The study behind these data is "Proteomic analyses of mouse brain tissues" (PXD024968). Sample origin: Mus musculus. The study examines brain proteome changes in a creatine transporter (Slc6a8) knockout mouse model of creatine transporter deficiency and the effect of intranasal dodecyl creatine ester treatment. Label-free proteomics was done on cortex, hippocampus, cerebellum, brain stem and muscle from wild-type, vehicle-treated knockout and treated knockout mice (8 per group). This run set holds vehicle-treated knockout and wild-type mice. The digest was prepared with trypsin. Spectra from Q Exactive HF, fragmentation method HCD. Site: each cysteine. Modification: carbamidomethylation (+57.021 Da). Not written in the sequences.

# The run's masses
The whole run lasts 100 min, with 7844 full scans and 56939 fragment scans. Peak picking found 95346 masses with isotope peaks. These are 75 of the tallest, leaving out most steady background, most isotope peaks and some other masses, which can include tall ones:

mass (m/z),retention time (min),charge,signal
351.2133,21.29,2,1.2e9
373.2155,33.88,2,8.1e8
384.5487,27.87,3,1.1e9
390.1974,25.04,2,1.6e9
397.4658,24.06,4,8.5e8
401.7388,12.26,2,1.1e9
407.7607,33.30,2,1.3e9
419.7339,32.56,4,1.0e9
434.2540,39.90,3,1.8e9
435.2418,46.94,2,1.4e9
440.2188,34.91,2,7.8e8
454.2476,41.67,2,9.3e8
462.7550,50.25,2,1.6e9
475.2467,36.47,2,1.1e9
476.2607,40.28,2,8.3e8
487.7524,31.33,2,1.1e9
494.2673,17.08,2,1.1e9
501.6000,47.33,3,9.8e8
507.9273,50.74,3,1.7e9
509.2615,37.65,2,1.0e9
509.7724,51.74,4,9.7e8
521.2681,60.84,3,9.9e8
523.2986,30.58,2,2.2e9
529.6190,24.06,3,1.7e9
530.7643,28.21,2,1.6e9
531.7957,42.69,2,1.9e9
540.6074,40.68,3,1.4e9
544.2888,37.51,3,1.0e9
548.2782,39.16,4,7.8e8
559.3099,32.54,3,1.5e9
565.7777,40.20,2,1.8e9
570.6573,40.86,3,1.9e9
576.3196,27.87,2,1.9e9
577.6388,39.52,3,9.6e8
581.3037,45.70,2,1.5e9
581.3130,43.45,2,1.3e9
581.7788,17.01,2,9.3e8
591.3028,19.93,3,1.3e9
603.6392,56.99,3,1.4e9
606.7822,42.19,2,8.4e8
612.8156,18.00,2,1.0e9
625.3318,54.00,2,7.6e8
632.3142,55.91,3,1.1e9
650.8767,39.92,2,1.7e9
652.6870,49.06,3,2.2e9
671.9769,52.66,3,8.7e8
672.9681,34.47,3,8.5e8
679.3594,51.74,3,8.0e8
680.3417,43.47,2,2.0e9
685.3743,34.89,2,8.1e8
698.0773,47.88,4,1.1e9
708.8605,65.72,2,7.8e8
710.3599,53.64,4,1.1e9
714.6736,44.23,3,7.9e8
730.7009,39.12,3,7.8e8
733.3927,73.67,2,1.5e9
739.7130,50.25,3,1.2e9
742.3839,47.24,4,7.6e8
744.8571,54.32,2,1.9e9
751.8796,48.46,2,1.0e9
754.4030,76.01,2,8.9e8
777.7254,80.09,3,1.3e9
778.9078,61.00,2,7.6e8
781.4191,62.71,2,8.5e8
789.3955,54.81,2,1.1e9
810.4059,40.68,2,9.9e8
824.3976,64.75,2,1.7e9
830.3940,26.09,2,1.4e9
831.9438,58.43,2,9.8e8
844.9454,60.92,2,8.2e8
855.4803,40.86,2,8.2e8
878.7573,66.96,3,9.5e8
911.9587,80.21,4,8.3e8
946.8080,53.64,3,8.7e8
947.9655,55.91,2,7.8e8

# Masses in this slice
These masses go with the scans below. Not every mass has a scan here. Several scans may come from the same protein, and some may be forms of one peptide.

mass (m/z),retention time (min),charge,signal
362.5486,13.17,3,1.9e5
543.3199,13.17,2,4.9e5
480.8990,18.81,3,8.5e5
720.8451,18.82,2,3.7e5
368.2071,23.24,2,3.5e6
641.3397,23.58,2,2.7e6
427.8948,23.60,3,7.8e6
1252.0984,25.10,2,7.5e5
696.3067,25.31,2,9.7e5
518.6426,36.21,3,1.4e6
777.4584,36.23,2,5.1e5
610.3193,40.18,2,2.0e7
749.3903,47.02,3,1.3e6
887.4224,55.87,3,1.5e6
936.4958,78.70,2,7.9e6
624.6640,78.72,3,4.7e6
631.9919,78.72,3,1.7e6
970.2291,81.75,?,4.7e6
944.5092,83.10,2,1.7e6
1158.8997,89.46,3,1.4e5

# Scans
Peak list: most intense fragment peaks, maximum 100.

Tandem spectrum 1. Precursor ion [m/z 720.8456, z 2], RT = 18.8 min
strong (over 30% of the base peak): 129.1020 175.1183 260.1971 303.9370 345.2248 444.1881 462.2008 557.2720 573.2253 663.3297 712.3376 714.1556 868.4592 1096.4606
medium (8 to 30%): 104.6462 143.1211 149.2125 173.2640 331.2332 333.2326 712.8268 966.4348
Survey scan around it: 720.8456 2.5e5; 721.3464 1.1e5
ID: DREGDSALHDAVR
Probability correct: 0.90
From: Ankyrin repeat domain-containing protein 2 (Ankrd2, Q9WV06)
Assignments: 175.1183 [y1]; 345.2248 [y3]; 573.2253 [b5]; 663.3297 [y12++]; 868.4592 [y8]; 1096.4606 [b10]

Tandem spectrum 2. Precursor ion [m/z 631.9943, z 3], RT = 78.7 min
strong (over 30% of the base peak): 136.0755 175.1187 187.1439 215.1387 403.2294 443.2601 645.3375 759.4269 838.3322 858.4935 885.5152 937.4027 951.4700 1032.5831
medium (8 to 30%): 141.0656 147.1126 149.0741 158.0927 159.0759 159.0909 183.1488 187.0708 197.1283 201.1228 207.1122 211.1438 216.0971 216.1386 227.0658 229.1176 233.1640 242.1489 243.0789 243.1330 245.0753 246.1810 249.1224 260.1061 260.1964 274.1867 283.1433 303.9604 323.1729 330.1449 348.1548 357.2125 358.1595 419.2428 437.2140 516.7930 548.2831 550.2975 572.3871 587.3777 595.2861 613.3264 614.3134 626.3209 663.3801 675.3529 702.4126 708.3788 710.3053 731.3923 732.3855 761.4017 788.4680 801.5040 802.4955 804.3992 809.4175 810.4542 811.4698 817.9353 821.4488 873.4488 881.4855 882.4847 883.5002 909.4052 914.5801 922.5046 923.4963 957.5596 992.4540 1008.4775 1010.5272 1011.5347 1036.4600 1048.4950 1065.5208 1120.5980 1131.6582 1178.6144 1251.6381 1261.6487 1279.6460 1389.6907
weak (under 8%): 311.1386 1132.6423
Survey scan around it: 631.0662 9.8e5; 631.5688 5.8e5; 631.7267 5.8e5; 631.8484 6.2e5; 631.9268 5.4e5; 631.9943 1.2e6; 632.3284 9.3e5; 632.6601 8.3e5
ID: MQINAEEVVVGDLVEVK with a sodium ion in place of a proton (+21.982 Da) (unlocalised)
Probability correct: 0.90
From: Sodium/potassium-transporting ATPase subunit alpha-2 (Atp1a2, Q6PIE5)
Assignments: 147.1126 [y1]; 243.0789 [b2-NH3]; 246.1810 [y2]; 260.1061 [b2]; 357.2125 [y3-H2O]; 587.3777 [y5]; 626.3209 [precursor-NH3+++]; 702.4126 [y6]; 759.4269 [y7]; 761.4017 [y14++]; 809.4175 [y15-NH3++]; 817.9353 [y15++]; 838.3322 [b7]; 858.4935 [y8]; 873.4488 [y16-NH3++]; 909.4052 [a8]; 937.4027 [b8]; 957.5596 [y9]; 1008.4775 [a9]; 1036.4600 [b9]

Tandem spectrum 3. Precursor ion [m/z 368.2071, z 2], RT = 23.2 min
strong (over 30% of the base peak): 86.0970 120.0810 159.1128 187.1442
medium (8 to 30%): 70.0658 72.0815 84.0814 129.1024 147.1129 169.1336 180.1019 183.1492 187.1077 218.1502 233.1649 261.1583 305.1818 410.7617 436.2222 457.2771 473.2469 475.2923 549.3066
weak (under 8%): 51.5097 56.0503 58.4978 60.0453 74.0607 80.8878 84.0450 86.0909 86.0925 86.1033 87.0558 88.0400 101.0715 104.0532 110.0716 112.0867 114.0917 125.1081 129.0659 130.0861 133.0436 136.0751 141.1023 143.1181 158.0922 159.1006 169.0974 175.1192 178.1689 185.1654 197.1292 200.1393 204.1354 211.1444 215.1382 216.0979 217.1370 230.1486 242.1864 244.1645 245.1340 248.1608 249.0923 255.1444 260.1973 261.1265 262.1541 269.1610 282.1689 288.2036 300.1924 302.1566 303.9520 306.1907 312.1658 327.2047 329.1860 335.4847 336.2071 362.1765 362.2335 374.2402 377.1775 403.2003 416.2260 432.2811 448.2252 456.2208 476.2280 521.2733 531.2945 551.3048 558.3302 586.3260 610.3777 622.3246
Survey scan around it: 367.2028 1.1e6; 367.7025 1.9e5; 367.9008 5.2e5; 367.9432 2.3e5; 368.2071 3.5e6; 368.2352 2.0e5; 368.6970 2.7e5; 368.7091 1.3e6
ID: SVLMGTK
Probability correct: 0.99
From: Perilipin-4 (Plin4, O88492)
Assignments: 60.0453 [a1]; 72.0815 [imm. V]; 74.0607 [imm. T]; 84.0814 [imm. K-NH3]; 86.0970 [imm. L/I]; 104.0532 [imm. M]; 129.1024 [y1-H2O]; 130.0861 [y1-NH3]; 147.1129 [y1]; 159.1128 [a2]; 169.0974 [b2-H2O]; 187.1077 [b2]; 230.1486 [y2-H2O]; 248.1608 [y2]; 300.1924 [b3]; 305.1818 [y3]; 403.2003 [internal-LMGT]; 436.2222 [y4]; 531.2945 [y5-H2O]; 549.3066 [y5]
Apparently also in the isolation window: TIM[+15.9949]IGGK, 2+, precursor 368.21. Ions: 204.1354 [y2]; 215.1382 [b2]; 261.1583 [y3]; 362.1765 [b3]; 374.2402 [y4]; 521.2733 [y5]

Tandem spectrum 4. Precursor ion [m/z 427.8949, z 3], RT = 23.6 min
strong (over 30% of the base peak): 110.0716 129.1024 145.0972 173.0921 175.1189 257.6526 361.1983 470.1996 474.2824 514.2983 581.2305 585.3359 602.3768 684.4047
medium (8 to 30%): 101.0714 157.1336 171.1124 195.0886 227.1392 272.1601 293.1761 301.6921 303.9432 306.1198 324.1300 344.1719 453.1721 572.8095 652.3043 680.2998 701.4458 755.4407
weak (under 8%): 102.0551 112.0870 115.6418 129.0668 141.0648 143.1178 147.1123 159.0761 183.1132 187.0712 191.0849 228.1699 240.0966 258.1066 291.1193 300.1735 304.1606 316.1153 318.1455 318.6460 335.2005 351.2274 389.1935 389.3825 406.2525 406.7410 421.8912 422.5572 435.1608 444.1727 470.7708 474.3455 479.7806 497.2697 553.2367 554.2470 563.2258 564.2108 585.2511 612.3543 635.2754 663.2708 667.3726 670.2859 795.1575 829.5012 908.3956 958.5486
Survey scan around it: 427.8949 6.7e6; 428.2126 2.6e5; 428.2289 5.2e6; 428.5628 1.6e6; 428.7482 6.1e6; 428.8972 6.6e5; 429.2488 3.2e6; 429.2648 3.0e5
ID: HGEEQVKIWR
Probability correct: 0.99
From: Phosphoglycerate mutase 2 (Pgam2, O70250)
Assignments: 101.0714 [imm. Q]; 102.0551 [imm. E]; 110.0716 [imm. H]; 112.0870 [imm. R-NH3]; 159.0761 [internal-GE-CO]; 175.1189 [y1]; 187.0712 [internal-GE]; 195.0886 [b2]; 228.1699 [internal-VK]; 240.0966 [internal-EQ-H2O]; 258.1066 [internal-EQ]; 291.1193 [b5++]; 293.1761 [y4-NH3++]; 301.6921 [y4++]; 306.1198 [b3-H2O]; 316.1153 [internal-GEE]; 324.1300 [b3]; 344.1719 [y2-NH3]; 351.2274 [y5++]; 361.1983 [y2]; 406.7410 [y6-NH3++]; 421.8912 [precursor-H2O+++]; 435.1608 [b4-H2O]; 444.1727 [internal-GEEQ]; 453.1721 [b4]; 470.7708 [y7-H2O++]; 474.2824 [y3]; 479.7806 [y7++]; 553.2367 [a5]; 563.2258 [b5-H2O]; 564.2108 [b5-NH3]; 572.8095 [y9++]; 581.2305 [b5]; 602.3768 [y4]; 652.3043 [a6]; 663.2708 [b6-NH3]; 680.2998 [b6]; 701.4458 [y5]; 829.5012 [y6]; 958.5486 [y7]
Apparently also in the isolation window: TAVAPIER, 2+, precursor 428.75. Ions: 173.0921 [b2]; 272.1601 [b3]; 304.1606 [y2]; 514.2983 [y4]; 585.3359 [y5]; 684.4047 [y6]; 755.4407 [y7]

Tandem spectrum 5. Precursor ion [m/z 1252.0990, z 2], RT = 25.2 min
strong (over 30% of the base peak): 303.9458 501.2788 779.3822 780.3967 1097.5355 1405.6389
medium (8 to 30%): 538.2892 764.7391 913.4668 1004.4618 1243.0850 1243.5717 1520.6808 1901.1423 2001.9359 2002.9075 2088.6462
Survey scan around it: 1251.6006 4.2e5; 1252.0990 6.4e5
ID: IISSHGCKVDNSSLTGESEPQTR as its M+1 isotope
Probability correct: 0.60
From: Sodium/potassium-transporting ATPase subunit alpha-2 (Atp1a2, Q6PIE5), if the peptide is right
Assignments: 501.2788 [y4]; 538.2892 [b5]; 1004.4618 [y9]; 1097.5355 [b10]; 1243.0850 [precursor-NH3++]; 1405.6389 [y13]; 1520.6808 [y14]; 2001.9359 [b19]

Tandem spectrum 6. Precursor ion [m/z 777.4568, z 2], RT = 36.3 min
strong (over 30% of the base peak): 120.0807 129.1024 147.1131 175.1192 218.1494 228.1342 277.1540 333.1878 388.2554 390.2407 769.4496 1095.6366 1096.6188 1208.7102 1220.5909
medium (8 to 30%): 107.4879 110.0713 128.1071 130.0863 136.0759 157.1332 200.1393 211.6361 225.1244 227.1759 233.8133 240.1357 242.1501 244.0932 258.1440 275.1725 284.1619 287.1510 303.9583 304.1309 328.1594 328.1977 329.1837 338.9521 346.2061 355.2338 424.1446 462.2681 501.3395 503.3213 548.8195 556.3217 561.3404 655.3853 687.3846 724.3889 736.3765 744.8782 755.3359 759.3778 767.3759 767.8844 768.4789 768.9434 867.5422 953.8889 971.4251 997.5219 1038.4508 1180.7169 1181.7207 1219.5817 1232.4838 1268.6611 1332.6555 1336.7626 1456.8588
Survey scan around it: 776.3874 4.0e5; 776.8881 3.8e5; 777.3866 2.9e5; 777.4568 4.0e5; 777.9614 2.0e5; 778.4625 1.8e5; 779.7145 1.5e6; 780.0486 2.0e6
ID: RTGQIVLVNNIQAK
Probability correct: 0.99
From: Dehydrogenase/reductase SDR family member 7C (Dhrs7c, Q8CHS7)
Assignments: 129.1024 [y1-H2O]; 130.0863 [y1-NH3]; 147.1131 [y1]; 200.1393 [y2-H2O]; 218.1494 [y2]; 328.1594 [internal-VNN]; 328.1977 [y3-H2O]; 329.1837 [y3-NH3]; 346.2061 [y3]; 556.3217 [b5]; 655.3853 [b6]; 687.3846 [y6]; 768.4789 [b7]; 768.9434 [precursor-NH3++]; 769.4496 [precursor-NH3++ M+1]; 867.5422 [b8]; 1095.6366 [b10]; 1180.7169 [a11]; 1181.7207 [a11 M+1]; 1208.7102 [b11]; 1336.7626 [b12]

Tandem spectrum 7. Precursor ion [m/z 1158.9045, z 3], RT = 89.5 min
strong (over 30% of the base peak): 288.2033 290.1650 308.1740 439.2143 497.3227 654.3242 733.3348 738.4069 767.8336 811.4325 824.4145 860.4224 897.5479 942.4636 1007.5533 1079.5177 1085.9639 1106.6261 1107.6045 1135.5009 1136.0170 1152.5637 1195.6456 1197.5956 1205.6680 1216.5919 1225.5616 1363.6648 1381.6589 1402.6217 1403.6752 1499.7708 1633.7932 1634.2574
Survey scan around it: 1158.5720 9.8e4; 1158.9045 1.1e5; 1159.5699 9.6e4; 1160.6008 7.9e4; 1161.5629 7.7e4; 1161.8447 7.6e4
ID: HAVMGFFDCLRAEVEEYDVVVSTVSPTFIR as its M+1 isotope
Probability correct: 0.60
From: Dehydrogenase/reductase SDR family member 7C (Dhrs7c, Q8CHS7), if the peptide is right
Assignments: 288.2033 [y2]; 290.1650 [b3-H2O]; 308.1740 [b3]; 439.2143 [b4]; 1007.5533 [y9]; 1106.6261 [y10]; 1152.5637 [precursor-H2O+++]; 1225.5616 [b21-NH3++]; 1633.7932 [b14]

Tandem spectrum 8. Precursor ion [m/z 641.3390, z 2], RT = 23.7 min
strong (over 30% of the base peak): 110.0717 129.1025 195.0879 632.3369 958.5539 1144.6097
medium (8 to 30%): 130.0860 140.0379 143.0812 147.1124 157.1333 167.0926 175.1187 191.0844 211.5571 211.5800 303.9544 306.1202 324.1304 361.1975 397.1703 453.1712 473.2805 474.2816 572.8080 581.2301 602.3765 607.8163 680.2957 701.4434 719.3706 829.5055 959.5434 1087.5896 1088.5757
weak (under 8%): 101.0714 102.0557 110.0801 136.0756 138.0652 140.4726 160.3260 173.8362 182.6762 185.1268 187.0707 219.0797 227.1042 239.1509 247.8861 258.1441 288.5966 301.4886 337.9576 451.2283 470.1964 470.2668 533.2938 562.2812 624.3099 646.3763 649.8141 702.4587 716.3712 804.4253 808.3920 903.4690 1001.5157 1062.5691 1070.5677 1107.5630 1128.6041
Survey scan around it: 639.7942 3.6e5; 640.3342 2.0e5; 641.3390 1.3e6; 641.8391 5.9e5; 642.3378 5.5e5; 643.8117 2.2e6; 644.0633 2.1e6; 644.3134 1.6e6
Same neutral mass as scan 4, in a different charge state and at about the same time. The peaks in common include scan 4's y1, y2, y3, y4, y5, y6, y7 and y9++.
ID: HGEEQVKIWR
Probability correct: 0.99
From: Phosphoglycerate mutase 2 (Pgam2, O70250)
Assignments: 101.0714 [imm. Q]; 102.0557 [imm. E]; 110.0717 [imm. H]; 167.0926 [a2]; 175.1187 [y1]; 187.0707 [internal-GE]; 195.0879 [b2]; 306.1202 [b3-H2O]; 324.1304 [b3]; 361.1975 [y2]; 453.1712 [b4]; 474.2816 [y3]; 572.8080 [y9++]; 581.2301 [b5]; 602.3765 [y4]; 632.3369 [precursor-H2O++]; 680.2957 [b6]; 701.4434 [y5]; 808.3920 [b7]; 829.5055 [y6]; 903.4690 [b8-H2O]; 958.5539 [y7]; 1070.5677 [y8-NH3]; 1087.5896 [y8]; 1107.5630 [b9]; 1144.6097 [y9]

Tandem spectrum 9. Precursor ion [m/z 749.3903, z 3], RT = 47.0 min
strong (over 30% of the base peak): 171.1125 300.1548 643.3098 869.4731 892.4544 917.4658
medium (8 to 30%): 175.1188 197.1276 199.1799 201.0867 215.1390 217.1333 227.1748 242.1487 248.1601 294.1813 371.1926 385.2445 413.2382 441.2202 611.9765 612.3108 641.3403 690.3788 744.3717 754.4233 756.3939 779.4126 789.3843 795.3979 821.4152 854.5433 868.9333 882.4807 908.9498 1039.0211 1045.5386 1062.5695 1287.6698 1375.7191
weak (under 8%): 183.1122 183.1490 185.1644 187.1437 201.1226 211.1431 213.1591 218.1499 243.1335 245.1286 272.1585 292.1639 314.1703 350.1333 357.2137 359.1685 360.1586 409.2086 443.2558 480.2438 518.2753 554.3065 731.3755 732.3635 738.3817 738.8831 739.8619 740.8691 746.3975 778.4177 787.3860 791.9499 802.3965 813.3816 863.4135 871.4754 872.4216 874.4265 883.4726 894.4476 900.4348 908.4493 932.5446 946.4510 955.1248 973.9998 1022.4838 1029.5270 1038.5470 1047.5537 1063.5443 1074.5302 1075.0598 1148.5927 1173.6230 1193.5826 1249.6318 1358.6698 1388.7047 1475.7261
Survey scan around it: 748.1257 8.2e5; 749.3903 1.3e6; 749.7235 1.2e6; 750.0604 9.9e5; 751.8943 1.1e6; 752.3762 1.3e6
ID: VAEIPFNSTNKYQLSIHER
Probability correct: 0.99
From: Sodium/potassium-transporting ATPase subunit alpha-2 (Atp1a2, Q6PIE5)
Assignments: 171.1125 [b2]; 175.1188 [y1]; 272.1585 [a3]; 300.1548 [b3]; 314.1703 [internal-AEI]; 359.1685 [internal-PFN]; 385.2445 [a4]; 413.2382 [b4]; 441.2202 [y3]; 554.3065 [y4]; 641.3403 [y5]; 738.3817 [y12++]; 738.8831 [y12++ M+1]; 754.4233 [y6]; 795.3979 [y13++]; 868.9333 [y14++]; 882.4807 [y7]; 908.4493 [y15-H2O++]; 908.9498 [y15-NH3++]; 917.4658 [y15++]; 973.9998 [y16++]; 1029.5270 [y17-H2O++]; 1038.5470 [y17++]; 1045.5386 [y8]; 1173.6230 [y9]; 1287.6698 [y10]; 1388.7047 [y11]; 1475.7261 [b13-NH3]

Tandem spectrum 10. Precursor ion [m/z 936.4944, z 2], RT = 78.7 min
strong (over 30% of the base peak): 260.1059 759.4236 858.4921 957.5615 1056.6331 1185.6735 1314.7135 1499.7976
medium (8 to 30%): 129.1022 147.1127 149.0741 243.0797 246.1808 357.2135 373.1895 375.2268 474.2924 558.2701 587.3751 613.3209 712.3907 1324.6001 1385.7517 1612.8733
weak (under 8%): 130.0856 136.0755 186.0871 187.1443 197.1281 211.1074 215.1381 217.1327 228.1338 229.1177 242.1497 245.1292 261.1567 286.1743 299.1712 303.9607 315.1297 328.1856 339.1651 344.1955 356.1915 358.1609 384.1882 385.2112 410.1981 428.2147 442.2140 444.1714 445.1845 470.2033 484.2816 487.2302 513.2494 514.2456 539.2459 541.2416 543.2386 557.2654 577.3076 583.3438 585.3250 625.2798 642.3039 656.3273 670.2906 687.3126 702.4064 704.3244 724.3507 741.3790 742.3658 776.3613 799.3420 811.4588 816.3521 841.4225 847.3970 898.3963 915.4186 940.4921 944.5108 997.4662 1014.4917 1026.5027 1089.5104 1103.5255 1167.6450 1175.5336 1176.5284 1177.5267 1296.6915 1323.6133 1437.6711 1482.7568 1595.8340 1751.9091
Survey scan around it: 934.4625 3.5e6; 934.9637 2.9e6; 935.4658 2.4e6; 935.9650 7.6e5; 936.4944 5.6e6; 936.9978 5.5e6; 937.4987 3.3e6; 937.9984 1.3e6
Compared with scan 2, the neutral mass is about 21.99 Da lighter. Recurring here: that scan's b2, y1, y2, y5, y6, y7, y8 and y9. Moved by the same mass: that scan's b7 to 816.3521, b8 to 915.4186, b9 to 1014.4917.
ID: MQINAEEVVVGDLVEVK
Probability correct: 0.99
From: Sodium/potassium-transporting ATPase subunit alpha-2 (Atp1a2, Q6PIE5)
Assignments: 129.1022 [y1-H2O]; 130.0856 [y1-NH3]; 147.1127 [y1]; 186.0871 [internal-NA]; 211.1074 [internal-EV-H2O]; 228.1338 [internal-IN]; 229.1177 [internal-EV]; 242.1497 [internal-QI]; 243.0797 [b2-NH3]; 246.1808 [y2]; 260.1059 [b2]; 299.1712 [internal-INA]; 315.1297 [internal-NAE]; 328.1856 [internal-EVV]; 356.1915 [internal-QIN]; 357.2135 [y3-H2O]; 358.1609 [internal-EEV]; 373.1895 [b3]; 375.2268 [y3]; 428.2147 [internal-INAE]; 444.1714 [internal-NAEE]; 470.2033 [b4-NH3]; 474.2924 [y4]; 487.2302 [b4]; 541.2416 [b5-NH3]; 558.2701 [b5]; 587.3751 [y5]; 670.2906 [b6-NH3]; 687.3126 [b6]; 702.4064 [y6]; 759.4236 [y7]; 816.3521 [b7]; 858.4921 [y8]; 898.3963 [b8-NH3]; 915.4186 [b8]; 957.5615 [y9]; 997.4662 [b9-NH3]; 1014.4917 [b9]; 1056.6331 [y10]; 1185.6735 [y11]; 1296.6915 [y12-H2O]; 1314.7135 [y12]; 1385.7517 [y13]; 1482.7568 [y14-NH3]; 1499.7976 [y14]; 1612.8733 [y15]

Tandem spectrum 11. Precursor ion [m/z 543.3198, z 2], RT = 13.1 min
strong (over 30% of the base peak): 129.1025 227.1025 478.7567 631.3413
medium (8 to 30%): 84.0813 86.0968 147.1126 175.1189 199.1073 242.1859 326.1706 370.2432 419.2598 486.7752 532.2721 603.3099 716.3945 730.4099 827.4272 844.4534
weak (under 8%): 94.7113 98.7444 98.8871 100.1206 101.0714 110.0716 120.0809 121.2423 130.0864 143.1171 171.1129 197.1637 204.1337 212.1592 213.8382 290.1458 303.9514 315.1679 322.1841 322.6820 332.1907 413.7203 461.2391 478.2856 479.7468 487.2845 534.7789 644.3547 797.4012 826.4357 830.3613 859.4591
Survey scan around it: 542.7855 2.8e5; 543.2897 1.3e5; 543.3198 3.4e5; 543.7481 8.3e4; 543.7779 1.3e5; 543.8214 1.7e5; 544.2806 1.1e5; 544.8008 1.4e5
ID: LKQLAAEQGK
Probability correct: 0.99
From: Electron transfer flavoprotein-ubiquinone oxidoreductase, mitochondrial (Etfdh, Q921G7)
Assignments: 84.0813 [imm. K-NH3]; 86.0968 [imm. L/I]; 101.0714 [imm. Q]; 129.1025 [y1-H2O]; 130.0864 [y1-NH3]; 147.1126 [y1]; 204.1337 [y2]; 242.1859 [b2]; 315.1679 [y3-NH3]; 332.1907 [y3]; 370.2432 [b3]; 413.7203 [y8-H2O++]; 461.2391 [y4]; 486.7752 [y9++]; 532.2721 [y5]; 603.3099 [y6]; 716.3945 [y7]; 826.4357 [y8-H2O]; 827.4272 [y8-NH3]; 844.4534 [y8]

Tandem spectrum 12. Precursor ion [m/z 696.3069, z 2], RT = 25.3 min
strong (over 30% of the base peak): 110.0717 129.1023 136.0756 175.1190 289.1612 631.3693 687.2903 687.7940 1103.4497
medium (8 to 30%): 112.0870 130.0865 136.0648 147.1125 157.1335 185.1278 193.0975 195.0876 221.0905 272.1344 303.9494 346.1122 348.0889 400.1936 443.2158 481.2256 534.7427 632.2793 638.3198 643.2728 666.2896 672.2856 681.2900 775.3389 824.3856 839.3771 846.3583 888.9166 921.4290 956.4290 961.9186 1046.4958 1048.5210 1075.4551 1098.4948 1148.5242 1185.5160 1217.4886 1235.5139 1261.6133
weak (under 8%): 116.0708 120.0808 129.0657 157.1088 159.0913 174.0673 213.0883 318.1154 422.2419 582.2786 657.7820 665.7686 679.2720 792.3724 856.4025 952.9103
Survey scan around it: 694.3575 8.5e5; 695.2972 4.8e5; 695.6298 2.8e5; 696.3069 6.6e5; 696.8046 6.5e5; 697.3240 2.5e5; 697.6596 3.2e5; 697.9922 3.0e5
ID: HGESLWNQENR with a sodium ion in place of a proton (+21.982 Da); the site is not settled
Probability correct: 0.90
From: Phosphoglycerate mutase 2 (Pgam2, O70250)
Assignments: 110.0717 [imm. H]; 112.0870 [imm. R-NH3]; 157.1088 [y1-H2O]; 159.0913 [imm. W]; 175.1190 [y1]; 195.0876 [b2]; 272.1344 [y2-NH3]; 289.1612 [y2]; 318.1154 [a3]; 346.1122 [b3]; 400.1936 [y3-H2O]; 643.2728 [y5-NH3]; 687.7940 [precursor-NH3++]; 1046.4958 [y8]; 1075.4551 [a9]; 1103.4497 [b9]; 1217.4886 [b10]

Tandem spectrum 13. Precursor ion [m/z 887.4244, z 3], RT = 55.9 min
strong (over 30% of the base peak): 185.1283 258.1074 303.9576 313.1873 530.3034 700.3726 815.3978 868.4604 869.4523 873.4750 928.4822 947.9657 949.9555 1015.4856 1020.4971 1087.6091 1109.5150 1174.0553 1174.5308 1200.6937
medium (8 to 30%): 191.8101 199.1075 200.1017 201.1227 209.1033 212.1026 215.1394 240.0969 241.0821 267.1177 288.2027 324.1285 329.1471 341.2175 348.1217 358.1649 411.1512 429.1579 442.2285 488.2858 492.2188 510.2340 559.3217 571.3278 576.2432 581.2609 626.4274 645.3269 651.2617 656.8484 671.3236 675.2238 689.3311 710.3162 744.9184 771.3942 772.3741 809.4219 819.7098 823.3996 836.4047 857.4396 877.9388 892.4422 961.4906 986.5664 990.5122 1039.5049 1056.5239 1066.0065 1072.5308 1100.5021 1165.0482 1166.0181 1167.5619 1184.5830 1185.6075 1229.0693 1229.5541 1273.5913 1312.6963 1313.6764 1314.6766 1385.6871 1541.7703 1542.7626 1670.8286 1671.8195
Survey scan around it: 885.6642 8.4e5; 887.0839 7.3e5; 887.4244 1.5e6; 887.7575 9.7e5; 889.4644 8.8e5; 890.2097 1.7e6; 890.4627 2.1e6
ID: not identified

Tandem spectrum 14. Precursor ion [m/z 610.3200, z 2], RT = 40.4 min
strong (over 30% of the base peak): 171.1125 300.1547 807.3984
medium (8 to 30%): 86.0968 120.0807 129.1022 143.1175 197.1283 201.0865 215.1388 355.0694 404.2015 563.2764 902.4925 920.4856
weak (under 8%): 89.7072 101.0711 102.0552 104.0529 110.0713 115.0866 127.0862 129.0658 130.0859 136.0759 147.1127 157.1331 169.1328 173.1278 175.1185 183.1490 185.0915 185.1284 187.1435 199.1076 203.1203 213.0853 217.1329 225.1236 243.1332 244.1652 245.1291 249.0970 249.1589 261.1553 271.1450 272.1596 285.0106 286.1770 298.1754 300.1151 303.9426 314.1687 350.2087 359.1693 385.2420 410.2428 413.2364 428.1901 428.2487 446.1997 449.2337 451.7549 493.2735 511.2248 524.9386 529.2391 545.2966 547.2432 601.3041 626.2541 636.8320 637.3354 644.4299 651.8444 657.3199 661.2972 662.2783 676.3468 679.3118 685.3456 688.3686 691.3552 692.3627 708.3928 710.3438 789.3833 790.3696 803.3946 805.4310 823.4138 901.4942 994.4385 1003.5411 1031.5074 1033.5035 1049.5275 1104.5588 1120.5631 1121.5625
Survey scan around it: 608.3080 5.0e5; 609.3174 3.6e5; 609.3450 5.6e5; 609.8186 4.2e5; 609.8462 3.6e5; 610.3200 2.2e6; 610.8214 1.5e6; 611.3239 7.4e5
Compared with scan 9, the neutral mass is about 1026.52 Da lighter. Shared peaks include scan 9's b2, b3 and b4. Shifted by that mass, divided by the ion's charge: scan 9's y15++ to 404.2015 (y7++ here).
ID: VAEIPFNSTNK
Probability correct: 0.99
From: Sodium/potassium-transporting ATPase subunit alpha-2 (Atp1a2, Q6PIE5) (or a close relative)
Assignments: 86.0968 [imm. L/I]; 102.0552 [imm. E]; 120.0807 [imm. F]; 129.1022 [y1-H2O]; 130.0859 [y1-NH3]; 143.1175 [a2]; 147.1127 [y1]; 171.1125 [b2]; 201.0865 [internal-AE]; 215.1388 [internal-EI-CO]; 217.1329 [internal-PF-CO]; 225.1236 [internal-EI-H2O]; 243.1332 [internal-EI]; 245.1291 [internal-PF]; 261.1553 [y2]; 272.1596 [a3]; 300.1547 [b3]; 314.1687 [internal-AEI]; 359.1693 [internal-PFN]; 385.2420 [a4]; 404.2015 [y7++]; 413.2364 [b4]; 446.1997 [internal-PFNS]; 449.2337 [y4]; 563.2764 [y5]; 661.2972 [internal-PFNSTN]; 710.3438 [y6]; 789.3833 [y7-H2O]; 790.3696 [y7-NH3]; 807.3984 [y7]; 920.4856 [y8]; 1031.5074 [y9-H2O]; 1049.5275 [y9]; 1120.5631 [y10]; 1121.5625 [y10 M+1]

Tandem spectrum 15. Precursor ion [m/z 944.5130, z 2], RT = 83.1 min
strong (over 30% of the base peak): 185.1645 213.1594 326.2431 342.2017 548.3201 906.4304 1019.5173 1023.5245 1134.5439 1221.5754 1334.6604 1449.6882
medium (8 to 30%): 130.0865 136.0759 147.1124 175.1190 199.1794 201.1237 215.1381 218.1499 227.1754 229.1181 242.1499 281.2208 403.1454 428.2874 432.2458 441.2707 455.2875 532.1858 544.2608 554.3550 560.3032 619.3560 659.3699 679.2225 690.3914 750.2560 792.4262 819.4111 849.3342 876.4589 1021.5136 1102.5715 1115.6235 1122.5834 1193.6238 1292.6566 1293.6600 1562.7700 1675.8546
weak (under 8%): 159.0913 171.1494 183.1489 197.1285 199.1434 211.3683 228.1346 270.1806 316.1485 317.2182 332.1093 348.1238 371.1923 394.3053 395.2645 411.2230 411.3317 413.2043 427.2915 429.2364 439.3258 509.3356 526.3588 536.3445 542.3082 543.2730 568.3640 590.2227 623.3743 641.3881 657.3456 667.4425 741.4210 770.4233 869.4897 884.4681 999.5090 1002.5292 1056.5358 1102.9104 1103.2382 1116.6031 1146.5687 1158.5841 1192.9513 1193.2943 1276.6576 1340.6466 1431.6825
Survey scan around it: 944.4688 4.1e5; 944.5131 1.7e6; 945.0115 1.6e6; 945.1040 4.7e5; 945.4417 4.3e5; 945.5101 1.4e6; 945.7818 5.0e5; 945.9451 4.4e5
ID: LVLLDLSDISCVQDVAK
Probability correct: 0.90
From: Dehydrogenase/reductase SDR family member 7C (Dhrs7c, Q8CHS7)
Assignments: 130.0865 [y1-NH3]; 147.1124 [y1]; 185.1645 [a2]; 199.1794 [internal-LL-CO]; 201.1237 [y2-NH3]; 213.1594 [b2]; 218.1499 [y2]; 227.1754 [internal-LL]; 228.1346 [internal-VQ]; 229.1181 [internal-LD]; 316.1485 [internal-DLS]; 317.2182 [y3]; 326.2431 [b3]; 342.2017 [internal-LLD]; 411.3317 [a4]; 429.2364 [internal-LDLS]; 432.2458 [y4]; 439.3258 [b4]; 441.2707 [internal-VLLD]; 455.2875 [internal-LLDL]; 526.3588 [a5]; 536.3445 [b5-H2O]; 543.2730 [y5-NH3]; 554.3550 [b5]; 560.3032 [y5]; 659.3699 [y6]; 667.4425 [b6]; 869.4897 [b8]; 906.4304 [y8]; 1019.5173 [y9]; 1134.5439 [y10]; 1221.5754 [y11]; 1334.6604 [y12]; 1431.6825 [y13-H2O]; 1449.6882 [y13]; 1562.7700 [y14]; 1675.8546 [y15]

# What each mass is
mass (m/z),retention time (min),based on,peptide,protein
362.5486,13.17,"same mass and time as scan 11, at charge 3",LKQLAAEQGK,Etfdh
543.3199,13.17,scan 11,LKQLAAEQGK,Etfdh
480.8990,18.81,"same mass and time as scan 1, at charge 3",DREGDSALHDAVR,Ankrd2
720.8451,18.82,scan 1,DREGDSALHDAVR,Ankrd2
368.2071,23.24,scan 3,SVLMGTK,Plin4
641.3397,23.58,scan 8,HGEEQVKIWR,Pgam2
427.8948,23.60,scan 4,HGEEQVKIWR,Pgam2
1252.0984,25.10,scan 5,IISSHGCKVDNSSLTGESEPQTR as its M+1 isotope (uncertain),"Atp1a2, if the peptide is right"
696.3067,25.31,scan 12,"HGESLWNQENR and a sodium ion in place of a proton (+21.982 Da), position not fixed by the fragments",Pgam2
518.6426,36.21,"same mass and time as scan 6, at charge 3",RTGQIVLVNNIQAK,Dhrs7c
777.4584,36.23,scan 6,RTGQIVLVNNIQAK,Dhrs7c
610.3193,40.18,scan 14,VAEIPFNSTNK,Atp1a2 (or a close relative)
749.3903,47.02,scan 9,VAEIPFNSTNKYQLSIHER,Atp1a2
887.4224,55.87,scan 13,unknown,-
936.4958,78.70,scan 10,MQINAEEVVVGDLVEVK,Atp1a2
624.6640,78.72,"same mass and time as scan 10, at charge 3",MQINAEEVVVGDLVEVK,Atp1a2
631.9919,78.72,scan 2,MQINAEEVVVGDLVEVK + a sodium ion in place of a proton (+21.982 Da) (site open),Atp1a2
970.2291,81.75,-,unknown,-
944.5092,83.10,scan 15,LVLLDLSDISCVQDVAK,Dhrs7c
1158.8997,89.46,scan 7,HAVMGFFDCLRAEVEEYDVVVSTVSPTFIR as its M+1 isotope (uncertain),"Dhrs7c, if the peptide is right"

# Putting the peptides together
- Scans 2, 9, 10 and 14: 3 peptides of Sodium/potassium-transporting ATPase subunit alpha-2 (Atp1a2, Q6PIE5). These scans cover residues 176-192 and 475-493 of its 1020 residues. 1 of the peptides could also come from a close relative. Scan 5 may belong here too.
- Scans 4, 8 and 12: 2 peptides of Phosphoglycerate mutase 2 (Pgam2, O70250). These scans cover residues 11-21 and 107-116 of its 253 residues.
- Scans 6 and 15: 2 peptides of Dehydrogenase/reductase SDR family member 7C (Dhrs7c, Q8CHS7). These scans cover residues 95-111 and 169-182 of its 311 residues. Scan 7 may belong here too.